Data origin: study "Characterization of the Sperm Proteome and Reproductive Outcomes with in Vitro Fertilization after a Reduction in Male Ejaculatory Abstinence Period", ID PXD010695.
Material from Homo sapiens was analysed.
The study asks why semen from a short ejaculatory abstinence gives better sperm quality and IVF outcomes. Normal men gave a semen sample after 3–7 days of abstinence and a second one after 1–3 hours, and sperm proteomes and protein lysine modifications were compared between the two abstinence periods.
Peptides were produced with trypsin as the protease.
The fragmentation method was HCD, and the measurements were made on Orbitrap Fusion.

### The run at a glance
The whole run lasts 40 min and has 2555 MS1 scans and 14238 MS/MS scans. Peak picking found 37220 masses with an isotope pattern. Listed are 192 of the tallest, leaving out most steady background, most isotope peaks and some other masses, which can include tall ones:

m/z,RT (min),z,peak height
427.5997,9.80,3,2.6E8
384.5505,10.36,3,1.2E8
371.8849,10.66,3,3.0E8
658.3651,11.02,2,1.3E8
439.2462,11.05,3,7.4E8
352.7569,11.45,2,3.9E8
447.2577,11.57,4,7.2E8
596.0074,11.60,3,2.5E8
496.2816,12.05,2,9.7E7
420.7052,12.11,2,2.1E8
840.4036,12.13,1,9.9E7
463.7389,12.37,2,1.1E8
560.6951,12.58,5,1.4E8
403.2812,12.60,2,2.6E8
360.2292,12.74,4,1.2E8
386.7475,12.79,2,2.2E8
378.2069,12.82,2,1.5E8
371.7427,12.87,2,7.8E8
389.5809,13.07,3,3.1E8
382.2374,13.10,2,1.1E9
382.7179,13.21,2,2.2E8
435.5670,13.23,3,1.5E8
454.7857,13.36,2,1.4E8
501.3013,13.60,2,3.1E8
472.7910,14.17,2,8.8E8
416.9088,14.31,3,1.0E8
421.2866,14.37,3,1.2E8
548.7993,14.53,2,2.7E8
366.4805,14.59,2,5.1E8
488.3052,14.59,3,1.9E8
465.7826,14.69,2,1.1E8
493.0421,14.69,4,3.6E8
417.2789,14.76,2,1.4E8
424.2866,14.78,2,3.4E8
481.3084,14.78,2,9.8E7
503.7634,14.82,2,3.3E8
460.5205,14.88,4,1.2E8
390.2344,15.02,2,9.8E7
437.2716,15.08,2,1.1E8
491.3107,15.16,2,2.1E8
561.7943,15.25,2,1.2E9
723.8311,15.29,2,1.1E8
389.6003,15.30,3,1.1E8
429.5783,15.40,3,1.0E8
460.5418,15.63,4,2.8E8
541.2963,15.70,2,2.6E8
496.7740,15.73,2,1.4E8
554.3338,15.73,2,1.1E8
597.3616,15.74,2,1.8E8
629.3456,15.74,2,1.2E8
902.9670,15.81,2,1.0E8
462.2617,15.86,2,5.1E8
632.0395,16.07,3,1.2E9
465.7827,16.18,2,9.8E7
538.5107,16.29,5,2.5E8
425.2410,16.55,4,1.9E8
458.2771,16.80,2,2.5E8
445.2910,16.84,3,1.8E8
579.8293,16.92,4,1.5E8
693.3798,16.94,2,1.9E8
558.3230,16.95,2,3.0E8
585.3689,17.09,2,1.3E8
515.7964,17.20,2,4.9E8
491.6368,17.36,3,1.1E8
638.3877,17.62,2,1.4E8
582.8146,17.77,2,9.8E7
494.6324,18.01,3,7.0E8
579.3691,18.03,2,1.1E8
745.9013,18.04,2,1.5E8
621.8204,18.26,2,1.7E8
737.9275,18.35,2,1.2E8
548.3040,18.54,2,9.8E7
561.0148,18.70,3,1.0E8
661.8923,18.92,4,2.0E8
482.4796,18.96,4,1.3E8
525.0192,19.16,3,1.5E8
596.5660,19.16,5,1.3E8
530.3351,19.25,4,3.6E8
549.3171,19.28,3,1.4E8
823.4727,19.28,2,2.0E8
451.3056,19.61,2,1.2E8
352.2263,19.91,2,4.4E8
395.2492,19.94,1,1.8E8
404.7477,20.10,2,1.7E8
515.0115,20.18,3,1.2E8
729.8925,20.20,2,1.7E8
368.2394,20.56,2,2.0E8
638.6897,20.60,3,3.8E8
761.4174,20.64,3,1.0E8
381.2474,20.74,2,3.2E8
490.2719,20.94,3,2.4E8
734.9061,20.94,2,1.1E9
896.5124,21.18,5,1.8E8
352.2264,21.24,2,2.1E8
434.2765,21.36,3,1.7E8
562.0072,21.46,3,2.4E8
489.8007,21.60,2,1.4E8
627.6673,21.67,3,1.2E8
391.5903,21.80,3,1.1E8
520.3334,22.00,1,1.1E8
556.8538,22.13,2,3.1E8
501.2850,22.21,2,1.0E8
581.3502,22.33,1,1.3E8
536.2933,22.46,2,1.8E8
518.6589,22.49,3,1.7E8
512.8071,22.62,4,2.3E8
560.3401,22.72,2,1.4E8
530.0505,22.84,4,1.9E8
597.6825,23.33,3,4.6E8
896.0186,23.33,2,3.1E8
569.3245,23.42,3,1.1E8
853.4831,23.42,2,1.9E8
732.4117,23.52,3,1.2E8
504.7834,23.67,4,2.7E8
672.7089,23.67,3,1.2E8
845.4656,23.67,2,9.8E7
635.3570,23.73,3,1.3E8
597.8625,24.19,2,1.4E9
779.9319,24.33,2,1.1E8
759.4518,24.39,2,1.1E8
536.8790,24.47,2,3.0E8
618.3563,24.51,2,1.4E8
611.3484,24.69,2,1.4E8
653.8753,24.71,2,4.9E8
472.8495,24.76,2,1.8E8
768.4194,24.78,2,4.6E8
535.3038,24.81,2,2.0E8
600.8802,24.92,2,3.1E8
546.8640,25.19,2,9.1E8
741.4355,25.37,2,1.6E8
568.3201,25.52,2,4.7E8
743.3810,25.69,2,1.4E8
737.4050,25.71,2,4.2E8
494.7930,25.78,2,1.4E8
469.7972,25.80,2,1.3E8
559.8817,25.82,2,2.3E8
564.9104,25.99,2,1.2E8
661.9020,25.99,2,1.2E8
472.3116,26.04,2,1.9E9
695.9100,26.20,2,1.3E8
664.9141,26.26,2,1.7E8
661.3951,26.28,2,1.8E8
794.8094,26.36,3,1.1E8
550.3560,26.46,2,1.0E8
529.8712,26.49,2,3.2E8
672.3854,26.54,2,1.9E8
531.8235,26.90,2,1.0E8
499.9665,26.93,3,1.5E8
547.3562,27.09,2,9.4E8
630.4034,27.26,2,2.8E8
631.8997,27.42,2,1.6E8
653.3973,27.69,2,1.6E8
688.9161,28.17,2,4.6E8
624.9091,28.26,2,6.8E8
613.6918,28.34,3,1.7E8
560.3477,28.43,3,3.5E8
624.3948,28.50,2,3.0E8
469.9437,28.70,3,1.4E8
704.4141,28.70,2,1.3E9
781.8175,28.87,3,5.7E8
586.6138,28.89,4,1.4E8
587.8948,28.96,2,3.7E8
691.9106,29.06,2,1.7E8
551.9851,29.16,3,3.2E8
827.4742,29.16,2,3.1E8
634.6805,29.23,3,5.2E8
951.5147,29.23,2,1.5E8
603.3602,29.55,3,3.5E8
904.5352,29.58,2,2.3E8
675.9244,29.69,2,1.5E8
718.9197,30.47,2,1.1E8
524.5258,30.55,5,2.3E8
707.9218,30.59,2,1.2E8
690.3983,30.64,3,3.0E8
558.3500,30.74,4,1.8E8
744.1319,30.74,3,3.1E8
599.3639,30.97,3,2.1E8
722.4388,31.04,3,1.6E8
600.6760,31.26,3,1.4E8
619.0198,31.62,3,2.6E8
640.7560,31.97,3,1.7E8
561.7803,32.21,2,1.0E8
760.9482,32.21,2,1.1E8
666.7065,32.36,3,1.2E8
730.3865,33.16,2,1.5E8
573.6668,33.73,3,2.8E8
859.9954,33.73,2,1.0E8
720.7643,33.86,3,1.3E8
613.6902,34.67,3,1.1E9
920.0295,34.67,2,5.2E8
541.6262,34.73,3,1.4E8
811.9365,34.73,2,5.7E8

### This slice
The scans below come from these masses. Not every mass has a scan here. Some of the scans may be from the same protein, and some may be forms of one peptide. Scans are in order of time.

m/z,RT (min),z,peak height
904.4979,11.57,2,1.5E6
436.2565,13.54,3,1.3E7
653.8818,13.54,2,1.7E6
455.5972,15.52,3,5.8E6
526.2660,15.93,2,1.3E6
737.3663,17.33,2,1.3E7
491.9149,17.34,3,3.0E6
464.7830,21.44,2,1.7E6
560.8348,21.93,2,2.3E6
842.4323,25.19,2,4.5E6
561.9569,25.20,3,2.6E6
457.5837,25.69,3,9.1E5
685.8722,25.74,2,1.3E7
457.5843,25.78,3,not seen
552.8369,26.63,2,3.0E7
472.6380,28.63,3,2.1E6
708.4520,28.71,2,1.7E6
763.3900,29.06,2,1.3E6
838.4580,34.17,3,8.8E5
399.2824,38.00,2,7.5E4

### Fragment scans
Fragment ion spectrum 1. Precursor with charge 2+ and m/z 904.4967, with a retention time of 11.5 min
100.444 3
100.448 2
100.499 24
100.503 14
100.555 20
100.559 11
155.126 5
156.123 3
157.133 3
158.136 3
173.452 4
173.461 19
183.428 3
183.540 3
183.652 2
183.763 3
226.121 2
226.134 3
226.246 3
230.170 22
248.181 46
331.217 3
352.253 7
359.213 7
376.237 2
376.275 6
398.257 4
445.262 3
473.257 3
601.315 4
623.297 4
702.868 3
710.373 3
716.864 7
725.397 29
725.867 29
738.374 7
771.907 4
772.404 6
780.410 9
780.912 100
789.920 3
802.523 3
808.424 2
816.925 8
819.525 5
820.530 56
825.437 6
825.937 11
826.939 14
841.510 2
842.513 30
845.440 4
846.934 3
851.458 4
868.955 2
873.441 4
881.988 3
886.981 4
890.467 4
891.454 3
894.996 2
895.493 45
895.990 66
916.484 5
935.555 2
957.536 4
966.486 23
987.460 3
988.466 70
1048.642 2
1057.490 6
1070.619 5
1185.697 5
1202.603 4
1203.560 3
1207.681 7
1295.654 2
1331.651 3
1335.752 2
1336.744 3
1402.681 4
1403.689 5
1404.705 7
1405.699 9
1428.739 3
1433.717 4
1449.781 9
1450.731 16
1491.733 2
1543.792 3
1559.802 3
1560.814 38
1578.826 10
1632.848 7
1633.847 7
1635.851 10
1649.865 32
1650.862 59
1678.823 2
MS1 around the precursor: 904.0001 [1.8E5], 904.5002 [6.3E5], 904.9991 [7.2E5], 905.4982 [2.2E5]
Marked peaks: -
Interpretation: no reliable match

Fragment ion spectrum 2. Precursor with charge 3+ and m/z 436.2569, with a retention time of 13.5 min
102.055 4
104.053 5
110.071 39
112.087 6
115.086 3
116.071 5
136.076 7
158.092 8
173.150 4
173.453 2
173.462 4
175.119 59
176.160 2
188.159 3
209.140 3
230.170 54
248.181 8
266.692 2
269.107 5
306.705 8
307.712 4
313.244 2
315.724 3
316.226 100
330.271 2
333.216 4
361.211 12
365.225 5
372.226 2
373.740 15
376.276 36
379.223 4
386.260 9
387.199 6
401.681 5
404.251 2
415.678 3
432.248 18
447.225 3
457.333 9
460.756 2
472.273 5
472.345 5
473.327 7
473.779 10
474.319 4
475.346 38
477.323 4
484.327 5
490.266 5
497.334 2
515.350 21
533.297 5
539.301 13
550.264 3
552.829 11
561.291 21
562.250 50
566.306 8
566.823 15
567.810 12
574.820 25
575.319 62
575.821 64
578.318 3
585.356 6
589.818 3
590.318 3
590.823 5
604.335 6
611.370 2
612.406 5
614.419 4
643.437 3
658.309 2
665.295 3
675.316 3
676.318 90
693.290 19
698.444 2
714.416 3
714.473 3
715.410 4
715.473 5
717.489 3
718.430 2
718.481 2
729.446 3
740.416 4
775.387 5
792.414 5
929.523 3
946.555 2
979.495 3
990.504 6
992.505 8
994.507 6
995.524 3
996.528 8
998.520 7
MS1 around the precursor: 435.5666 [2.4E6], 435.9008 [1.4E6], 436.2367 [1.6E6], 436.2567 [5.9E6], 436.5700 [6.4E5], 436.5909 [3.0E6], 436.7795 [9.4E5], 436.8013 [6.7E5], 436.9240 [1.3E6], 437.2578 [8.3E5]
Marked peaks:
| m/z | ion |
|---|---|
| 175.12 | y1 +R |
| 266.69 | y2++ +K[TMT6plex] |
| 316.23 | y3++ +V |
| 373.74 | y4++ +D |
| 946.56 | y6 +AE |
| 473.78 | y6++ |
| 361.21 | b1 +[TMT6plex]-M |
| 432.25 | b2 +A |
| 561.29 | b3 +E |
| 676.32 | b4 +D |
| 775.39 | b5 +V |
| 566.82 | b6++ +K[TMT6plex] |
| 158.09 | y1-NH3 |
| 515.35 | y2-NH3 |
| 614.42 | y3-NH3 |
| 307.71 | y3-NH3++ |
| 729.45 | y4-NH3 |
| 365.23 | y4-NH3++ |
| 929.52 | y6-NH3 |
| 658.31 | b4-H2O |
| 333.22 | a1 |
| 404.25 | a2 |
| 533.30 | a3 |
| 102.06 | immonium E |
| 104.05 | immonium M |
| 112.09 | immonium R-NH3 |
| 230.17 | whole tag |
Interpretation: [TMT6plex]-MAEDVK[TMT6plex]R, probability 99%

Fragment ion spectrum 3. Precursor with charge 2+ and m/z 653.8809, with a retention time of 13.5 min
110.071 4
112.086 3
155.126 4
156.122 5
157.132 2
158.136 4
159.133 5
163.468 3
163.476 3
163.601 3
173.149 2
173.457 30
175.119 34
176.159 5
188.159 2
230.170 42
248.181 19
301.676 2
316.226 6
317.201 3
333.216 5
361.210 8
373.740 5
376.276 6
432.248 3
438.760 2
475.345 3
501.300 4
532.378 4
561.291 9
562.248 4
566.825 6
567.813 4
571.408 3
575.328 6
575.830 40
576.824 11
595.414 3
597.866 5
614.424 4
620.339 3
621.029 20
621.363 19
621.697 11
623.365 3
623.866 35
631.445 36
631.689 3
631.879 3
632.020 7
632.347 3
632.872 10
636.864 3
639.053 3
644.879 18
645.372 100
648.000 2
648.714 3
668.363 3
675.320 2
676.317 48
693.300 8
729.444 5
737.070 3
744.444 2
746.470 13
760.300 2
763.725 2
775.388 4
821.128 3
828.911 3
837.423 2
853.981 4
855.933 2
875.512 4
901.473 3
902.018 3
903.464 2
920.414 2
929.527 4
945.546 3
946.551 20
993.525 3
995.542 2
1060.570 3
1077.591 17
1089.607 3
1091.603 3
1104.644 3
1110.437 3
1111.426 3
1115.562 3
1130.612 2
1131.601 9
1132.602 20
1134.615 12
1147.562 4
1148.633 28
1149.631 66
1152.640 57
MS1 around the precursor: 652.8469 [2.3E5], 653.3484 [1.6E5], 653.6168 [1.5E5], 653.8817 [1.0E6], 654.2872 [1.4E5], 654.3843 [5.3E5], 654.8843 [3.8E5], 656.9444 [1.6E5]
Same neutral mass as scan 2, in a different charge state and at about the same time. The peaks in common include that scan's b2, b3, b4, b5, b6++, y1, y4++ and y6.
Marked peaks:
| m/z | ion |
|---|---|
| 175.12 | y1 +R |
| 532.38 | y2 +K[TMT6plex] |
| 631.45 | y3 +V |
| 746.47 | y4 +D |
| 373.74 | y4++ |
| 875.51 | y5 +E |
| 946.55 | y6 +A |
| 361.21 | b1 +[TMT6plex]-M |
| 432.25 | b2 +A |
| 561.29 | b3 +E |
| 676.32 | b4 +D |
| 775.39 | b5 +V |
| 566.83 | b6++ +K[TMT6plex] |
| 614.42 | y3-NH3 |
| 729.44 | y4-NH3 |
| 929.53 | y6-NH3 |
| 333.22 | a1 |
| 644.88 | parent-H2O++ |
| 645.37 | parent-NH3++ |
| 112.09 | immonium R-NH3 |
| 230.17 | whole tag |
Interpretation: [TMT6plex]-MAEDVK[TMT6plex]R, probability 99%

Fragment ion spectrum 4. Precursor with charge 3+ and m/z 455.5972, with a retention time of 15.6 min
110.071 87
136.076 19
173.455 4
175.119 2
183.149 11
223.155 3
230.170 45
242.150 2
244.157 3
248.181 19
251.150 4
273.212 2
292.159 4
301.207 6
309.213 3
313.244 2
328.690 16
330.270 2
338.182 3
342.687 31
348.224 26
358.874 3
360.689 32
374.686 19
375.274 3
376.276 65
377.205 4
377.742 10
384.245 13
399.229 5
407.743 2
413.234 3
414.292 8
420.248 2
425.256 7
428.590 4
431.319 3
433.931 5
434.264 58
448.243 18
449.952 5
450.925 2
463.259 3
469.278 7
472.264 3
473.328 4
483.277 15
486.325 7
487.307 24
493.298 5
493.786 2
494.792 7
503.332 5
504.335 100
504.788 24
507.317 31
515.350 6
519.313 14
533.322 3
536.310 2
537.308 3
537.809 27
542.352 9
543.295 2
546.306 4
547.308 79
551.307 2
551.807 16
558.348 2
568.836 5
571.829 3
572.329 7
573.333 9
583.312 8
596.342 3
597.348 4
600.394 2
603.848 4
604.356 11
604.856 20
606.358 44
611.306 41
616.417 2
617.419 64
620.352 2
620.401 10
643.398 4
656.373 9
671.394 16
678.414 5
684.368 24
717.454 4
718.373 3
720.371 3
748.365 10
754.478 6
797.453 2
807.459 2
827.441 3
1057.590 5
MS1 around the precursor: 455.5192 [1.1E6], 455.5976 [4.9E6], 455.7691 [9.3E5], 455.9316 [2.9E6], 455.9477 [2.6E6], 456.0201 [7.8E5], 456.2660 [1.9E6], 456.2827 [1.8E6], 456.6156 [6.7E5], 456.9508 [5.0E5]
Marked peaks:
| m/z | ion |
|---|---|
| 376.28 | y1 +K[TMT6plex] |
| 504.34 | y2 +Q |
| 617.42 | y3 +L |
| 309.21 | y3++ |
| 754.48 | y4 +H |
| 377.74 | y4++ |
| 494.79 | y6++ +AY |
| 377.21 | b1 +[TMT6plex]-M[Oxidation] |
| 448.24 | b2 +A |
| 611.31 | b3 +Y |
| 748.37 | b4 +H |
| 374.69 | b4++ |
| 486.33 | y2-H2O |
| 487.31 | y2-NH3 |
| 244.16 | y2-NH3++ |
| 600.39 | y3-NH3 |
| 384.25 | b2-CH4SO |
| 547.31 | b3-CH4SO |
| 684.37 | b4-CH4SO |
| 797.45 | b5-CH4SO |
| 420.25 | a2 |
| 583.31 | a3 |
| 720.37 | a4 |
| 434.26 | parent-CH4SO+++ |
| 110.07 | immonium H |
| 136.08 | immonium Y |
| 230.17 | whole tag |
Interpretation: [TMT6plex]-M[Oxidation]AYHLQK[TMT6plex], probability 99%

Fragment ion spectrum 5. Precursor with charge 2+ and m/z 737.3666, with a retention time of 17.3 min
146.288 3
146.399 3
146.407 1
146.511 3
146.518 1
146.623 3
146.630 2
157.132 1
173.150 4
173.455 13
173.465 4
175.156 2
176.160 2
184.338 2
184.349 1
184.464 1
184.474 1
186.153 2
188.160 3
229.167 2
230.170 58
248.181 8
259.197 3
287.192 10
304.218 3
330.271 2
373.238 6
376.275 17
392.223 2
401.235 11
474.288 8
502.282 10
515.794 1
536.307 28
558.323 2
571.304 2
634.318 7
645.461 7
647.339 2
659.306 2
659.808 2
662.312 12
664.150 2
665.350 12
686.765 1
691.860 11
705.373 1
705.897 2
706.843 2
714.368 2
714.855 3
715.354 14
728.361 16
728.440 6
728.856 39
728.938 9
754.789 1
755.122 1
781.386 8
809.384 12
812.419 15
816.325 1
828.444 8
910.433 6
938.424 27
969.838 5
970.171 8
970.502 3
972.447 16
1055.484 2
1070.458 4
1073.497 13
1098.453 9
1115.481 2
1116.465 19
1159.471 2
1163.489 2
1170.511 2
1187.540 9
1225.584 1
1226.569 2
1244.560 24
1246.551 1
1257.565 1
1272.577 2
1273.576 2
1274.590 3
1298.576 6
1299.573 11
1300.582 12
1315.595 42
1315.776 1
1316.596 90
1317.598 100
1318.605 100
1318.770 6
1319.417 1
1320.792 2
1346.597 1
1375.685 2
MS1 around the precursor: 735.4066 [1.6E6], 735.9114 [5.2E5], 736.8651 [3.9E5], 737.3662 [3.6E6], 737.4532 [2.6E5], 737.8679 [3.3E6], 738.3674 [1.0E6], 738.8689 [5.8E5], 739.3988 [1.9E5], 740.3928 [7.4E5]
Marked peaks:
| m/z | ion |
|---|---|
| 376.28 | y1 +K[TMT6plex] |
| 536.31 | y2 +C[Carbamidomethyl] |
| 665.35 | y3 +E |
| 812.42 | y4 +F |
| 972.45 | y5 +C[Carbamidomethyl] |
| 1073.50 | y6 +T |
| 1187.54 | y7 +N |
| 287.19 | b1 +[TMT6plex]-G |
| 401.24 | b2 +N |
| 502.28 | b3 +T |
| 662.31 | b4 +C[Carbamidomethyl] |
| 809.38 | b5 +F |
| 938.42 | b6 +E |
| 1098.45 | b7 +C[Carbamidomethyl] |
| 647.34 | y3-H2O |
| 1055.48 | y6-H2O |
| 1170.51 | y7-NH3 |
| 259.20 | a1 |
| 373.24 | a2 |
| 474.29 | a3 |
| 634.32 | a4 |
| 781.39 | a5 |
| 910.43 | a6 |
| 1070.46 | a7 |
| 728.36 | parent-H2O++ |
| 728.86 | parent-NH3++ |
| 230.17 | whole tag |
Interpretation: [TMT6plex]-GNTC[Carbamidomethyl]FEC[Carbamidomethyl]K[TMT6plex], probability 99%

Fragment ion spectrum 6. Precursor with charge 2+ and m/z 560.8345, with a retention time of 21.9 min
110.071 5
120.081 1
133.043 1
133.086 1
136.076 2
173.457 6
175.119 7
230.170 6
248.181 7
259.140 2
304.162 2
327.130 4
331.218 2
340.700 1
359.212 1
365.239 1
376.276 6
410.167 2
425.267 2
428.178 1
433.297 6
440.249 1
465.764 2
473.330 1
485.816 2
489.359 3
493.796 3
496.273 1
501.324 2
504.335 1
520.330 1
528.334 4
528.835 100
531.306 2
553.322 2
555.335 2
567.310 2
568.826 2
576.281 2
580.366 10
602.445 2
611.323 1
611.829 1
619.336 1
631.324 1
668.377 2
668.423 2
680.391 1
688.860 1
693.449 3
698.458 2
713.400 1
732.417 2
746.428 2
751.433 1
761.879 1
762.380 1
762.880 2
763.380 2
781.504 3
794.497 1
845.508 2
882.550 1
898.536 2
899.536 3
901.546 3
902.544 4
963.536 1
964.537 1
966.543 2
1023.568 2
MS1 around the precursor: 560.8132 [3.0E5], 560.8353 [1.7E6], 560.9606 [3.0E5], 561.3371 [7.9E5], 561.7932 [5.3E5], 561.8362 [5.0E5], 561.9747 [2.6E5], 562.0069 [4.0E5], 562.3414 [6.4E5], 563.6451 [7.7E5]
Marked peaks:
| m/z | ion |
|---|---|
| 175.12 | y1 +R |
| 359.21 | b1 +[TMT6plex]-E |
| 619.34 | b3 +M[Oxidation]L |
| 732.42 | b4 +L |
| 845.51 | b5 +L |
| 259.14 | y2-NH3 |
| 698.46 | y6-CH4SO |
| 555.34 | b3-CH4SO |
| 668.42 | b4-CH4SO |
| 781.50 | b5-CH4SO |
| 882.55 | b6-CH4SO |
| 331.22 | a1 |
| 528.84 | parent-CH4SO++ |
| 230.17 | whole tag |
Interpretation: [TMT6plex]-EM[Oxidation]LLLTR, probability 90%
Another precursor seems to contribute: [TMT6plex]-EHALAQAELLK[TMT6plex]/3 at m/z 561.01, with y1 376.28, y2 489.36, b2 496.27, b3 567.31, y3 602.45, b4 680.39, b5 751.43

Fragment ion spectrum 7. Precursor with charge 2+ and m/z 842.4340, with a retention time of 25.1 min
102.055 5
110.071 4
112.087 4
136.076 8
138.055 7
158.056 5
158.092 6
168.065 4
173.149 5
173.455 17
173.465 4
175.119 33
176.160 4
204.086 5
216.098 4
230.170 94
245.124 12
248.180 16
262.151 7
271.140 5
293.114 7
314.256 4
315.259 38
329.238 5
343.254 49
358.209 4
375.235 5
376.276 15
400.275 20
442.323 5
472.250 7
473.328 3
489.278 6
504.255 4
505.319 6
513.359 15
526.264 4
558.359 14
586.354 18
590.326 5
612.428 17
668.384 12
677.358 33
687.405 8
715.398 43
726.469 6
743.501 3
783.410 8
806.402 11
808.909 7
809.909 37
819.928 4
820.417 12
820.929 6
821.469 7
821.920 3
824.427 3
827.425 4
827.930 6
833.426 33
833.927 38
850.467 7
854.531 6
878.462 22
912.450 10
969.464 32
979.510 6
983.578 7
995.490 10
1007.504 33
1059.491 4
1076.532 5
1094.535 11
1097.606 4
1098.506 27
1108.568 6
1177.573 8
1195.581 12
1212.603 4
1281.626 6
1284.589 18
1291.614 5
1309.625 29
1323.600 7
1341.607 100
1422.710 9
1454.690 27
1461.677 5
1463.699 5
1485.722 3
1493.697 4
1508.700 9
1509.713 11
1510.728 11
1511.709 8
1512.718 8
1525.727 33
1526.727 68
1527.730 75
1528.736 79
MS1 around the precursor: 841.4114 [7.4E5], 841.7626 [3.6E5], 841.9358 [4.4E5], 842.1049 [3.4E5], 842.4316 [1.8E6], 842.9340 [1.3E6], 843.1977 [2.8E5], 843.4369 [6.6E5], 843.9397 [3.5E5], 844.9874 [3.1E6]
Marked peaks:
| m/z | ion |
|---|---|
| 175.12 | y1 +R |
| 262.15 | y2 +S |
| 375.24 | y3 +I |
| 489.28 | y4 +N |
| 590.33 | y5 +T |
| 677.36 | y6 +S |
| 806.40 | y7 +E |
| 969.46 | y8 +Y |
| 1098.51 | y9 +E |
| 1284.59 | y10 +W |
| 1341.61 | y11 +G |
| 343.25 | b1 +[TMT6plex]-I |
| 400.28 | b2 +G |
| 586.35 | b3 +W |
| 715.40 | b4 +E |
| 878.46 | b5 +Y |
| 1007.50 | b6 +E |
| 1094.54 | b7 +S |
| 1195.58 | b8 +T |
| 1309.63 | b9 +N |
| 1422.71 | b10 +I |
| 158.09 | y1-NH3 |
| 245.12 | y2-NH3 |
| 358.21 | y3-NH3 |
| 472.25 | y4-NH3 |
| 1323.60 | y11-H2O |
| 1076.53 | b7-H2O |
| 1177.57 | b8-H2O |
| 1291.61 | b9-H2O |
| 315.26 | a1 |
| 558.36 | a3 |
| 687.41 | a4 |
| 850.47 | a5 |
| 979.51 | a6 |
| 1281.63 | a9 |
| 833.43 | parent-H2O++ |
| 216.10 | int(TN) |
| 293.11 | int(EY) |
| 102.06 | immonium E |
| 112.09 | immonium R-NH3 |
| 136.08 | immonium Y |
| 230.17 | whole tag |
| 833.93 | parent-H2O++ iso1 |
Interpretation: [TMT6plex]-IGWEYESTNISR, probability 99%

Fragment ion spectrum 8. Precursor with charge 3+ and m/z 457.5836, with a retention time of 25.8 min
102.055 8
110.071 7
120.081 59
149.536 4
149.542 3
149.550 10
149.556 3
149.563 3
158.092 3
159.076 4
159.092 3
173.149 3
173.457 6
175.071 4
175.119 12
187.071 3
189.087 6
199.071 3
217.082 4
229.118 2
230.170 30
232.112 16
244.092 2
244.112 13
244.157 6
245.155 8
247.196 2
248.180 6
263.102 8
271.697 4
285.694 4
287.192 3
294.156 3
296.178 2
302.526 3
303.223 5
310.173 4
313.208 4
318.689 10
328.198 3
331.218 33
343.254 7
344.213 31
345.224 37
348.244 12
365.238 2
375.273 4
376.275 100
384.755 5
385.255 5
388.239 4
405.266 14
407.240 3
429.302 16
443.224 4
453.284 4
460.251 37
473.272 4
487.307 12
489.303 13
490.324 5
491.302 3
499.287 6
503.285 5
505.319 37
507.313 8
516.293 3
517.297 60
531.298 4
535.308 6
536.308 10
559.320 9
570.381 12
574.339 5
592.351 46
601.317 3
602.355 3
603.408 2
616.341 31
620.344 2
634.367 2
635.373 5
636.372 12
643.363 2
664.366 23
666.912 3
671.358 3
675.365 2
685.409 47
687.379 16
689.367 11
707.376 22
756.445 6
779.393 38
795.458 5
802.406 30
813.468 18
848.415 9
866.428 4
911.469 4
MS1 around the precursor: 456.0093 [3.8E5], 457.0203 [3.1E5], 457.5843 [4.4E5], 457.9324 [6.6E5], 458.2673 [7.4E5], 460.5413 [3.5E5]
Marked peaks:
| m/z | ion |
|---|---|
| 376.28 | y1 +K[TMT6plex] |
| 505.32 | y2 +E |
| 592.35 | y3 +S |
| 707.38 | y4 +D |
| 331.22 | b1 +[TMT6plex]-T |
| 517.30 | b2 +W |
| 664.37 | b3 +F |
| 779.39 | b4 +D |
| 866.43 | b5 +S |
| 487.31 | y2-H2O |
| 244.16 | y2-H2O++ |
| 574.34 | y3-H2O |
| 689.37 | y4-H2O |
| 499.29 | b2-H2O |
| 848.42 | b5-H2O |
| 303.22 | a1 |
| 489.30 | a2 |
| 636.37 | a3 |
| 189.09 | int(SE-CO) |
| 199.07 | int(SE-H2O) |
| 217.08 | int(SE) |
| 263.10 | int(FD) |
| 102.06 | immonium E |
| 120.08 | immonium F |
| 159.09 | immonium W |
| 230.17 | whole tag |
Interpretation: [TMT6plex]-TWFDSEK[TMT6plex], probability 99%

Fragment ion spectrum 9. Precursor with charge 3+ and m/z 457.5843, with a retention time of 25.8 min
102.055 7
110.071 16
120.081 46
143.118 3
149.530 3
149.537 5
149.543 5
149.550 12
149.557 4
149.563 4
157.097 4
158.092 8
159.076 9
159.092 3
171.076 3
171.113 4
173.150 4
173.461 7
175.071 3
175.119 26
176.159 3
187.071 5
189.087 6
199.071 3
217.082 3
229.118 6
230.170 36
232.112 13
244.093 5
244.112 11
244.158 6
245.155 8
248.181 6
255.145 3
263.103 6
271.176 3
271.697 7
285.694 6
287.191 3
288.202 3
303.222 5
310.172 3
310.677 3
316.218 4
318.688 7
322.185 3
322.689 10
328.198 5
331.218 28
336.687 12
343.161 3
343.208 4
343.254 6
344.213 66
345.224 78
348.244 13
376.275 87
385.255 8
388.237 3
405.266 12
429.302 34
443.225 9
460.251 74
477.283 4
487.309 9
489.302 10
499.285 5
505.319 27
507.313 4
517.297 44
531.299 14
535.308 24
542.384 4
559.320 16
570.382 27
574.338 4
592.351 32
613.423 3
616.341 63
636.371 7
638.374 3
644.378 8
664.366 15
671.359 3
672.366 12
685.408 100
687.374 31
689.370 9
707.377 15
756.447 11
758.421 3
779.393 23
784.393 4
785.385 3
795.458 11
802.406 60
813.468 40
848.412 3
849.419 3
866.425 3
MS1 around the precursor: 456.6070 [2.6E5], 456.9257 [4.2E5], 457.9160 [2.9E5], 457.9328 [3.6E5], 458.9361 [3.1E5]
Same precursor as scan 8 and at about the same time. Recurring here: that scan's b2, b3, b4, b5, y1, y2, y3 and y4.
Marked peaks:
| m/z | ion |
|---|---|
| 376.28 | y1 +K[TMT6plex] |
| 505.32 | y2 +E |
| 592.35 | y3 +S |
| 707.38 | y4 +D |
| 331.22 | b1 +[TMT6plex]-T |
| 517.30 | b2 +W |
| 664.37 | b3 +F |
| 779.39 | b4 +D |
| 866.43 | b5 +S |
| 487.31 | y2-H2O |
| 244.16 | y2-H2O++ |
| 574.34 | y3-H2O |
| 689.37 | y4-H2O |
| 499.29 | b2-H2O |
| 848.41 | b5-H2O |
| 303.22 | a1 |
| 489.30 | a2 |
| 636.37 | a3 |
| 102.06 | immonium E |
| 120.08 | immonium F |
| 159.09 | immonium W |
| 230.17 | whole tag |
Interpretation: [TMT6plex]-TWFDSEK[TMT6plex], probability 99%

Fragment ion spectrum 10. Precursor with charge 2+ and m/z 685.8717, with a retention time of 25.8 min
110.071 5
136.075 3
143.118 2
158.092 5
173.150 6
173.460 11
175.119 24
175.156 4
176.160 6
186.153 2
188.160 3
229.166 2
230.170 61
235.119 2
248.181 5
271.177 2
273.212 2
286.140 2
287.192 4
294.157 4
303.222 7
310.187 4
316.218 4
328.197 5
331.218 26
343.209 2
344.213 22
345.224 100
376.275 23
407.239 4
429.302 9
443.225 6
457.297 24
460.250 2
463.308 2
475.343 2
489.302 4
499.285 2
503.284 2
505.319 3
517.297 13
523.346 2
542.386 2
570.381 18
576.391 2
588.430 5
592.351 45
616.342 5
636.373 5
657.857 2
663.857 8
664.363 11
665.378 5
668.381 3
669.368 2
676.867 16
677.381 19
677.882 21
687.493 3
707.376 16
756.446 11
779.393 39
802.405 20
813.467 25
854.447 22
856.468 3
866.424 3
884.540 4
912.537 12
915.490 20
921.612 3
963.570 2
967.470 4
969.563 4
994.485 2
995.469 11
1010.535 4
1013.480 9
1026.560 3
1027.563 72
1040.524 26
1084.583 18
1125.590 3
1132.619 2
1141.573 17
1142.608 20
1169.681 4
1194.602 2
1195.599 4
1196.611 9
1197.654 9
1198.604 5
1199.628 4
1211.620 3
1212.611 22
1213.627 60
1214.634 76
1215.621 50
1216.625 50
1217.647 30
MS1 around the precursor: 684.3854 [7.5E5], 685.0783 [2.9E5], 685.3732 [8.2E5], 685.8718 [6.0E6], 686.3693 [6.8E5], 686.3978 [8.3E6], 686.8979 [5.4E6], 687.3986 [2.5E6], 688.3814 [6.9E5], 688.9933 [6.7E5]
The same neutral mass as scan 8, at another charge and at about the same time. Shared peaks include that scan's b2, b3, b4, b5, y1, y2, y3 and y4.
Marked peaks:
| m/z | ion |
|---|---|
| 376.28 | y1 +K[TMT6plex] |
| 505.32 | y2 +E |
| 592.35 | y3 +S |
| 707.38 | y4 +D |
| 854.45 | y5 +F |
| 1040.52 | y6 +W |
| 331.22 | b1 +[TMT6plex]-T |
| 517.30 | b2 +W |
| 664.36 | b3 +F |
| 779.39 | b4 +D |
| 866.42 | b5 +S |
| 995.47 | b6 +E |
| 499.29 | b2-H2O |
| 303.22 | a1 |
| 489.30 | a2 |
| 636.37 | a3 |
| 967.47 | a6 |
| 676.87 | parent-H2O++ |
| 230.17 | whole tag |
Interpretation: [TMT6plex]-TWFDSEK[TMT6plex], probability 99%
Another precursor seems to contribute: [TMT6plex]-NLIDAGVDGLR/2 at m/z 686.40, with y1 175.12, y3 345.22, b2 457.30, y4 460.25, b3 570.38, y6 616.34, b5 756.45, y8 802.41, b6 813.47, b7 912.54, y9 915.49, b8 1027.56, b9 1084.58

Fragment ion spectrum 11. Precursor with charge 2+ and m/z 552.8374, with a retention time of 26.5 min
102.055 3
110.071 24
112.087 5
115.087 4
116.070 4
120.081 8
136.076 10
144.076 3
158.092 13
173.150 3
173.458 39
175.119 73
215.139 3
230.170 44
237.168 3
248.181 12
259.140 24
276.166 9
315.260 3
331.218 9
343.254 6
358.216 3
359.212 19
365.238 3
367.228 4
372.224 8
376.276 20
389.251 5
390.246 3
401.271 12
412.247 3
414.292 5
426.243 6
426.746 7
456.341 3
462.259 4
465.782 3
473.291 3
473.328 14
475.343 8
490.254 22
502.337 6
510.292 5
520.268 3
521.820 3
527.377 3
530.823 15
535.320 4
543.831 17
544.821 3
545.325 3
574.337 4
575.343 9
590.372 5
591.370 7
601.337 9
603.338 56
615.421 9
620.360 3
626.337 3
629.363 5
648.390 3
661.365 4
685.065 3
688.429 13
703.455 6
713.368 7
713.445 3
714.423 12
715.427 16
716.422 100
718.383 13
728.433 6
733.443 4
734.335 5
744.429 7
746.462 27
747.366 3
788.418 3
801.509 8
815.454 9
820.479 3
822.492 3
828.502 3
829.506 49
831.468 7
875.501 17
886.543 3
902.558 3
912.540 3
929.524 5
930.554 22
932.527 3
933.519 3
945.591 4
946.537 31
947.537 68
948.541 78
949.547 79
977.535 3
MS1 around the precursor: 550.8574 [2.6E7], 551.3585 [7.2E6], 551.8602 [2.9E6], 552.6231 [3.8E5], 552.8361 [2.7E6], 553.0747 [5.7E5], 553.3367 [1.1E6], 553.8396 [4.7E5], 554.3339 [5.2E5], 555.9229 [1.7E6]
Against scan 6, this peptide measures about 15.99 Da lighter. The peaks in common include that scan's b1 and y1. Shifted by that mass: scan 6's b3 to 603.34, b4 to 716.42, b5 to 829.51.
Marked peaks:
| m/z | ion |
|---|---|
| 175.12 | y1 +R |
| 276.17 | y2 +T |
| 389.25 | y3 +L |
| 502.34 | y4 +L |
| 615.42 | y5 +L |
| 746.46 | y6 +M |
| 359.21 | b1 +[TMT6plex]-E |
| 490.25 | b2 +M |
| 603.34 | b3 +L |
| 716.42 | b4 +L |
| 829.51 | b5 +L |
| 930.55 | b6 +T |
| 158.09 | y1-NH3 |
| 259.14 | y2-NH3 |
| 372.22 | y3-NH3 |
| 912.54 | b6-H2O |
| 331.22 | a1 |
| 462.26 | a2 |
| 575.34 | a3 |
| 688.43 | a4 |
| 801.51 | a5 |
| 902.56 | a6 |
| 543.83 | parent-H2O++ |
| 358.22 | int(MLL) |
| 102.06 | immonium E |
| 112.09 | immonium R-NH3 |
| 230.17 | whole tag |
Interpretation: [TMT6plex]-EMLLLTR, probability 99%

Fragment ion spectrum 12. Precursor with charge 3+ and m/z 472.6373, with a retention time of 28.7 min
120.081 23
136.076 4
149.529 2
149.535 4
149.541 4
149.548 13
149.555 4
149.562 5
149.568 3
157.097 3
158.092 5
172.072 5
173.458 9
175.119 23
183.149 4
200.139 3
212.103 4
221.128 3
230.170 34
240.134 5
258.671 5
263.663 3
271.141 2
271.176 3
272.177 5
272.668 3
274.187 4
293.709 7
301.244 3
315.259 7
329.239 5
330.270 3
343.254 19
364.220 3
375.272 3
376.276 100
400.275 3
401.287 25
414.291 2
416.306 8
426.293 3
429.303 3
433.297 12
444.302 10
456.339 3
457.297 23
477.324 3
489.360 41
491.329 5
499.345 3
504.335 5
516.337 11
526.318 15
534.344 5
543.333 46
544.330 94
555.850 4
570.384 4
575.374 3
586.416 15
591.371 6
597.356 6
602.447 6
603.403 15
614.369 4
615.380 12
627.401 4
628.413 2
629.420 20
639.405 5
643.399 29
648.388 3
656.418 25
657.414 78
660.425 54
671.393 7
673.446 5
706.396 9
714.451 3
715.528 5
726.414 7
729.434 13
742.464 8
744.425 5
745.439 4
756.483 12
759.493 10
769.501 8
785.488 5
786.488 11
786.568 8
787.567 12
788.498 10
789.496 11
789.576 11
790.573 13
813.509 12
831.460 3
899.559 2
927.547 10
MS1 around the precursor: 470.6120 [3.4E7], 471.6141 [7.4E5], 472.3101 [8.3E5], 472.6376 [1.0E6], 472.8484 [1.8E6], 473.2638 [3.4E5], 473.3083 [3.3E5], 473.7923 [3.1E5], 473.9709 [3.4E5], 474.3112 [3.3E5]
Marked peaks:
| m/z | ion |
|---|---|
| 376.28 | y1 +K[TMT6plex] |
| 489.36 | y2 +L |
| 603.40 | y3 +N |
| 660.43 | y4 +G |
| 759.49 | y5 +V |
| 343.25 | b1 +[TMT6plex]-L |
| 457.30 | b2 +N |
| 544.33 | b3 +S |
| 657.41 | b4 +L |
| 756.48 | b5 +V |
| 813.51 | b6 +G |
| 927.55 | b7 +N |
| 643.40 | y4-NH3 |
| 742.46 | y5-NH3 |
| 526.32 | b3-H2O |
| 639.41 | b4-H2O |
| 315.26 | a1 |
| 429.30 | a2 |
| 516.34 | a3 |
| 629.42 | a4 |
| 157.10 | int(VG) |
| 172.07 | int(GN) |
| 271.14 | int(VGN) |
| 230.17 | whole tag |
Interpretation: [TMT6plex]-LNSLVGNLK[TMT6plex], probability 99%

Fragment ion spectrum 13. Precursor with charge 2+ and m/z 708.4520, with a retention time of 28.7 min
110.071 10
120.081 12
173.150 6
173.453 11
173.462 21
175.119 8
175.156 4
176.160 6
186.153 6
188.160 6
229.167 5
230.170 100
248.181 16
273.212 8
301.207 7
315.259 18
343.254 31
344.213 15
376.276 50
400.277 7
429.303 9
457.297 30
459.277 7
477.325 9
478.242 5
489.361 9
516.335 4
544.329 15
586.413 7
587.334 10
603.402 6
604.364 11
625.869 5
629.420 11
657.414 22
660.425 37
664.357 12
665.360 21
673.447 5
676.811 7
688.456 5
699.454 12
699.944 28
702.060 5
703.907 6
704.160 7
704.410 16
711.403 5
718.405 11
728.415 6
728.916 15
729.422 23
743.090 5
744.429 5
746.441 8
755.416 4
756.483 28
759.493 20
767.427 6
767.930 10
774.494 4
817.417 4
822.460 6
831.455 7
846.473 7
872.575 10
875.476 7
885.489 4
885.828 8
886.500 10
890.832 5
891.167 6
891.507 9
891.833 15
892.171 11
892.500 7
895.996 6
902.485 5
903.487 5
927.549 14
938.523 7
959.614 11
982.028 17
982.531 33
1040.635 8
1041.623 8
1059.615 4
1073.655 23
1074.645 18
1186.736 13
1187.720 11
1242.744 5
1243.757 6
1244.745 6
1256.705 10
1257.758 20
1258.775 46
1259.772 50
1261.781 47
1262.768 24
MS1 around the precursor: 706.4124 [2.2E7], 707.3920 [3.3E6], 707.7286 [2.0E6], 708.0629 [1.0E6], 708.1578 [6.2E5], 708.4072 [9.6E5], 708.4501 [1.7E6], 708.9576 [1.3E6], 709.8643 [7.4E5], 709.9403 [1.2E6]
Same neutral mass as scan 12, in a different charge state and at about the same time. The peaks in common include scan 12's b4, b5, b7, y1, y2, y3, y4 and y5.
Marked peaks:
| m/z | ion |
|---|---|
| 376.28 | y1 +K[TMT6plex] |
| 489.36 | y2 +L |
| 603.40 | y3 +N |
| 660.43 | y4 +G |
| 759.49 | y5 +V |
| 872.58 | y6 +L |
| 959.61 | y7 +S |
| 1073.66 | y8 +N |
| 343.25 | b1 +[TMT6plex]-L |
| 457.30 | b2 +N |
| 544.33 | b3 +S |
| 657.41 | b4 +L |
| 756.48 | b5 +V |
| 927.55 | b7 +GN |
| 1040.64 | b8 +L |
| 315.26 | a1 |
| 429.30 | a2 |
| 516.34 | a3 |
| 629.42 | a4 |
| 699.45 | parent-H2O++ |
| 699.94 | parent-NH3++ |
| 230.17 | whole tag |
Interpretation: [TMT6plex]-LNSLVGNLK[TMT6plex], probability 99%

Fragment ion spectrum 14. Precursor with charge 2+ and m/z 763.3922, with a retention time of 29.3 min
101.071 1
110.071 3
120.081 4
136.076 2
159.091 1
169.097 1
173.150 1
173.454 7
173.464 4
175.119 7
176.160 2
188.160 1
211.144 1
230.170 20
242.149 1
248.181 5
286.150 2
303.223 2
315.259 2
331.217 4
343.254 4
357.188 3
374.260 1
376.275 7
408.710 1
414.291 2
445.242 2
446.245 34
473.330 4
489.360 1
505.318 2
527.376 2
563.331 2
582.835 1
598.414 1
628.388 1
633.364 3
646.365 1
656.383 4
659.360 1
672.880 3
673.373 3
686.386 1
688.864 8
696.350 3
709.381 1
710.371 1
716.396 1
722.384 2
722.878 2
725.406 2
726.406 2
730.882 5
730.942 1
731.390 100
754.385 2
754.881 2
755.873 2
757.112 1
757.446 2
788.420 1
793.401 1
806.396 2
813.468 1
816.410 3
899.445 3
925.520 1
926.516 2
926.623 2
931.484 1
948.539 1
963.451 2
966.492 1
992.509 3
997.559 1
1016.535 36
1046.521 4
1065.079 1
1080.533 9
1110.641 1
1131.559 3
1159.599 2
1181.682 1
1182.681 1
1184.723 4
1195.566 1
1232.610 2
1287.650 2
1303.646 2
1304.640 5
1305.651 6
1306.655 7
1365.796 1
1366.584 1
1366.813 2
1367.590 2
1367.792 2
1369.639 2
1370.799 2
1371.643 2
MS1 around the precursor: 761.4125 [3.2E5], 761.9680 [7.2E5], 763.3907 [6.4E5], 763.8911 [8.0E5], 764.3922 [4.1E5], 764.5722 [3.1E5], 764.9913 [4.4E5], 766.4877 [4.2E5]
Marked peaks:
| m/z | ion |
|---|---|
| 175.12 | y1 +R |
| 563.33 | y4 +FLQ |
| 710.37 | y5 +M[Oxidation] |
| 1080.53 | y8 +PIC[Carbamidomethyl] |
| 1195.57 | y9 +D |
| 331.22 | b1 +[TMT6plex]-T |
| 446.25 | b2 +D |
| 656.38 | b4 +PI |
| 816.41 | b5 +C[Carbamidomethyl] |
| 963.45 | b6 +M[Oxidation] |
| 286.15 | y2-NH3 |
| 646.37 | y5-CH4SO |
| 806.40 | y6-CH4SO |
| 1016.54 | y8-CH4SO |
| 1131.56 | y9-CH4SO |
| 899.45 | b6-CH4SO |
| 1046.52 | b7-CH4SO |
| 1159.60 | b8-CH4SO |
| 303.22 | a1 |
| 628.39 | a4 |
| 788.42 | a5 |
| 731.39 | parent-CH4SO++ |
| 754.39 | parent-H2O++ |
| 754.88 | parent-NH3++ |
| 101.07 | immonium Q |
| 120.08 | immonium F |
| 230.17 | whole tag |
Interpretation: [TMT6plex]-TDPIC[Carbamidomethyl]M[Oxidation]FLQR, probability 99%

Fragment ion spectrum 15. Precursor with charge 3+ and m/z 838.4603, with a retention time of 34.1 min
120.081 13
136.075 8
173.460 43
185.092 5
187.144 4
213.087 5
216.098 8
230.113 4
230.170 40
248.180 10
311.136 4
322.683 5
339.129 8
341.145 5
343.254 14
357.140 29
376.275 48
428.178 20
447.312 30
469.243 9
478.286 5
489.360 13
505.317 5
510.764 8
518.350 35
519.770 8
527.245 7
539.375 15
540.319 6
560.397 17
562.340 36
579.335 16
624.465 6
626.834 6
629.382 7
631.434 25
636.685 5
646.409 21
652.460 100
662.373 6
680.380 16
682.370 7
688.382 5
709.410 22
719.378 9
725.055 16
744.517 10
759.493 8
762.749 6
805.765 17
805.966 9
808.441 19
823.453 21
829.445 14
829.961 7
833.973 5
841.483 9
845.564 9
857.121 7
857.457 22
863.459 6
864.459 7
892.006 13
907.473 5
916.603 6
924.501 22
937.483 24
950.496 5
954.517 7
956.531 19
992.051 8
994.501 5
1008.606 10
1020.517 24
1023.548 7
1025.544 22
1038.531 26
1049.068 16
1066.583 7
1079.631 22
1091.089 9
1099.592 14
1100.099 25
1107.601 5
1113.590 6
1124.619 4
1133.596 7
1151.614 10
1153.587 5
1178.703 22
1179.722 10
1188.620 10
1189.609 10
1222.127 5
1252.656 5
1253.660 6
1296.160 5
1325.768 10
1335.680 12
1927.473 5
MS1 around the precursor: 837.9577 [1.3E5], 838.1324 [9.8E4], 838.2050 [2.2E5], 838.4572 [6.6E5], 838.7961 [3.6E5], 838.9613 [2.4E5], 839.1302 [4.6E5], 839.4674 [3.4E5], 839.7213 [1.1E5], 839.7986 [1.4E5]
Marked peaks:
| m/z | ion |
|---|---|
| 376.28 | y1 +K[TMT6plex] |
| 505.32 | y2 +E |
| 562.34 | y3 +G |
| 709.41 | y4 +F |
| 823.45 | y5 +N |
| 924.50 | y6 +T |
| 1025.54 | y7 +T |
| 1188.62 | y8 +Y |
| 1335.68 | y9 +F |
| 343.25 | b1 +[TMT6plex]-L |
| 539.38 | b3 +PV |
| 652.46 | b4 +I |
| 1079.63 | b9 |
| 1178.70 | b10 +V |
| 1325.77 | b11 +F |
| 907.47 | y6-NH3 |
| 624.47 | a4 |
| 357.14 | int(PGSN[Deamidated]) |
| 428.18 | int(PGSN[Deamidated]A) |
| 527.25 | int(PGSN[Deamidated]AV) |
| 120.08 | immonium F |
| 136.08 | immonium Y |
| 230.17 | whole tag |
Interpretation: [TMT6plex]-LPVIPGSN[Deamidated]AVFYTTNFGEK[TMT6plex], probability 95%

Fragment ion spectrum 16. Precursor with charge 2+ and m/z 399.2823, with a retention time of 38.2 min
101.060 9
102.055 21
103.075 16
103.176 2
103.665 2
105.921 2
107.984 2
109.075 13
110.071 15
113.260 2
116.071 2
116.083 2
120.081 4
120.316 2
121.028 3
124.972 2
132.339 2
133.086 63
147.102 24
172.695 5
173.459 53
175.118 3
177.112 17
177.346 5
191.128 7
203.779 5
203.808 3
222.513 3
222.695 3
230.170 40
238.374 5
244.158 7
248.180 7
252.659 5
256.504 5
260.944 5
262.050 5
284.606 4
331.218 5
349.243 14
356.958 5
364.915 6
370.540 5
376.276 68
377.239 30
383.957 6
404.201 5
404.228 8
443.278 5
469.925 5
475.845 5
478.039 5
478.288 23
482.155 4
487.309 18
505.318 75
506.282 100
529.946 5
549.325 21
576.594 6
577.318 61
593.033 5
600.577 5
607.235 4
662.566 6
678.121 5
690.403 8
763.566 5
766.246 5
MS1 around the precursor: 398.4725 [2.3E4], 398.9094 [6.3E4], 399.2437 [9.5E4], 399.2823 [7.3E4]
Marked peaks: -
Interpretation: no peptide assigned

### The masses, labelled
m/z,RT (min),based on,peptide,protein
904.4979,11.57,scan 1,unknown,-
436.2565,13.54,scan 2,[TMT6plex]-MAEDVK[TMT6plex]R,FSIP2
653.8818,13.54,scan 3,[TMT6plex]-MAEDVK[TMT6plex]R,FSIP2
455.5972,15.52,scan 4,[TMT6plex]-M[Oxidation]AYHLQK[TMT6plex],FSIP2
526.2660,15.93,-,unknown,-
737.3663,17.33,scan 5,[TMT6plex]-GNTC[Carbamidomethyl]FEC[Carbamidomethyl]K[TMT6plex],FSIP2
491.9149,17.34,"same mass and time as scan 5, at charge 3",[TMT6plex]-GNTC[Carbamidomethyl]FEC[Carbamidomethyl]K[TMT6plex],FSIP2
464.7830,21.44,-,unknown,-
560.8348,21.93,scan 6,[TMT6plex]-EM[Oxidation]LLLTR,FSIP2
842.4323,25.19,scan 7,[TMT6plex]-IGWEYESTNISR,FSIP2
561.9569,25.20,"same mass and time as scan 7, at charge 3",[TMT6plex]-IGWEYESTNISR,FSIP2
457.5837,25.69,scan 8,[TMT6plex]-TWFDSEK[TMT6plex],FSIP2
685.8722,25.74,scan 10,[TMT6plex]-TWFDSEK[TMT6plex],FSIP2
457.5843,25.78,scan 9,[TMT6plex]-TWFDSEK[TMT6plex],FSIP2
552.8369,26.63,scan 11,[TMT6plex]-EMLLLTR,FSIP2
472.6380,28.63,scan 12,[TMT6plex]-LNSLVGNLK[TMT6plex],FSIP2
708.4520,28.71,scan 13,[TMT6plex]-LNSLVGNLK[TMT6plex],FSIP2
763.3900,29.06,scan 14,[TMT6plex]-TDPIC[Carbamidomethyl]M[Oxidation]FLQR,FSIP2
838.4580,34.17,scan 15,[TMT6plex]-LPVIPGSN[Deamidated]AVFYTTNFGEK[TMT6plex],FSIP2
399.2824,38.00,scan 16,unknown,-

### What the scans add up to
- Scans 2, 3, 4, 5, 6, 7, 8, 9, 10, 11, 12, 13, 14 and 15: 9 peptides of Fibrous sheath-interacting protein 2 (FSIP2, Q5CZC0). These scans cover residues 57-75, 259-272, 299-305, 858-867, 1039-1046, 1222-1228, 1617-1628 and 3680-3688 of its 6907 residues.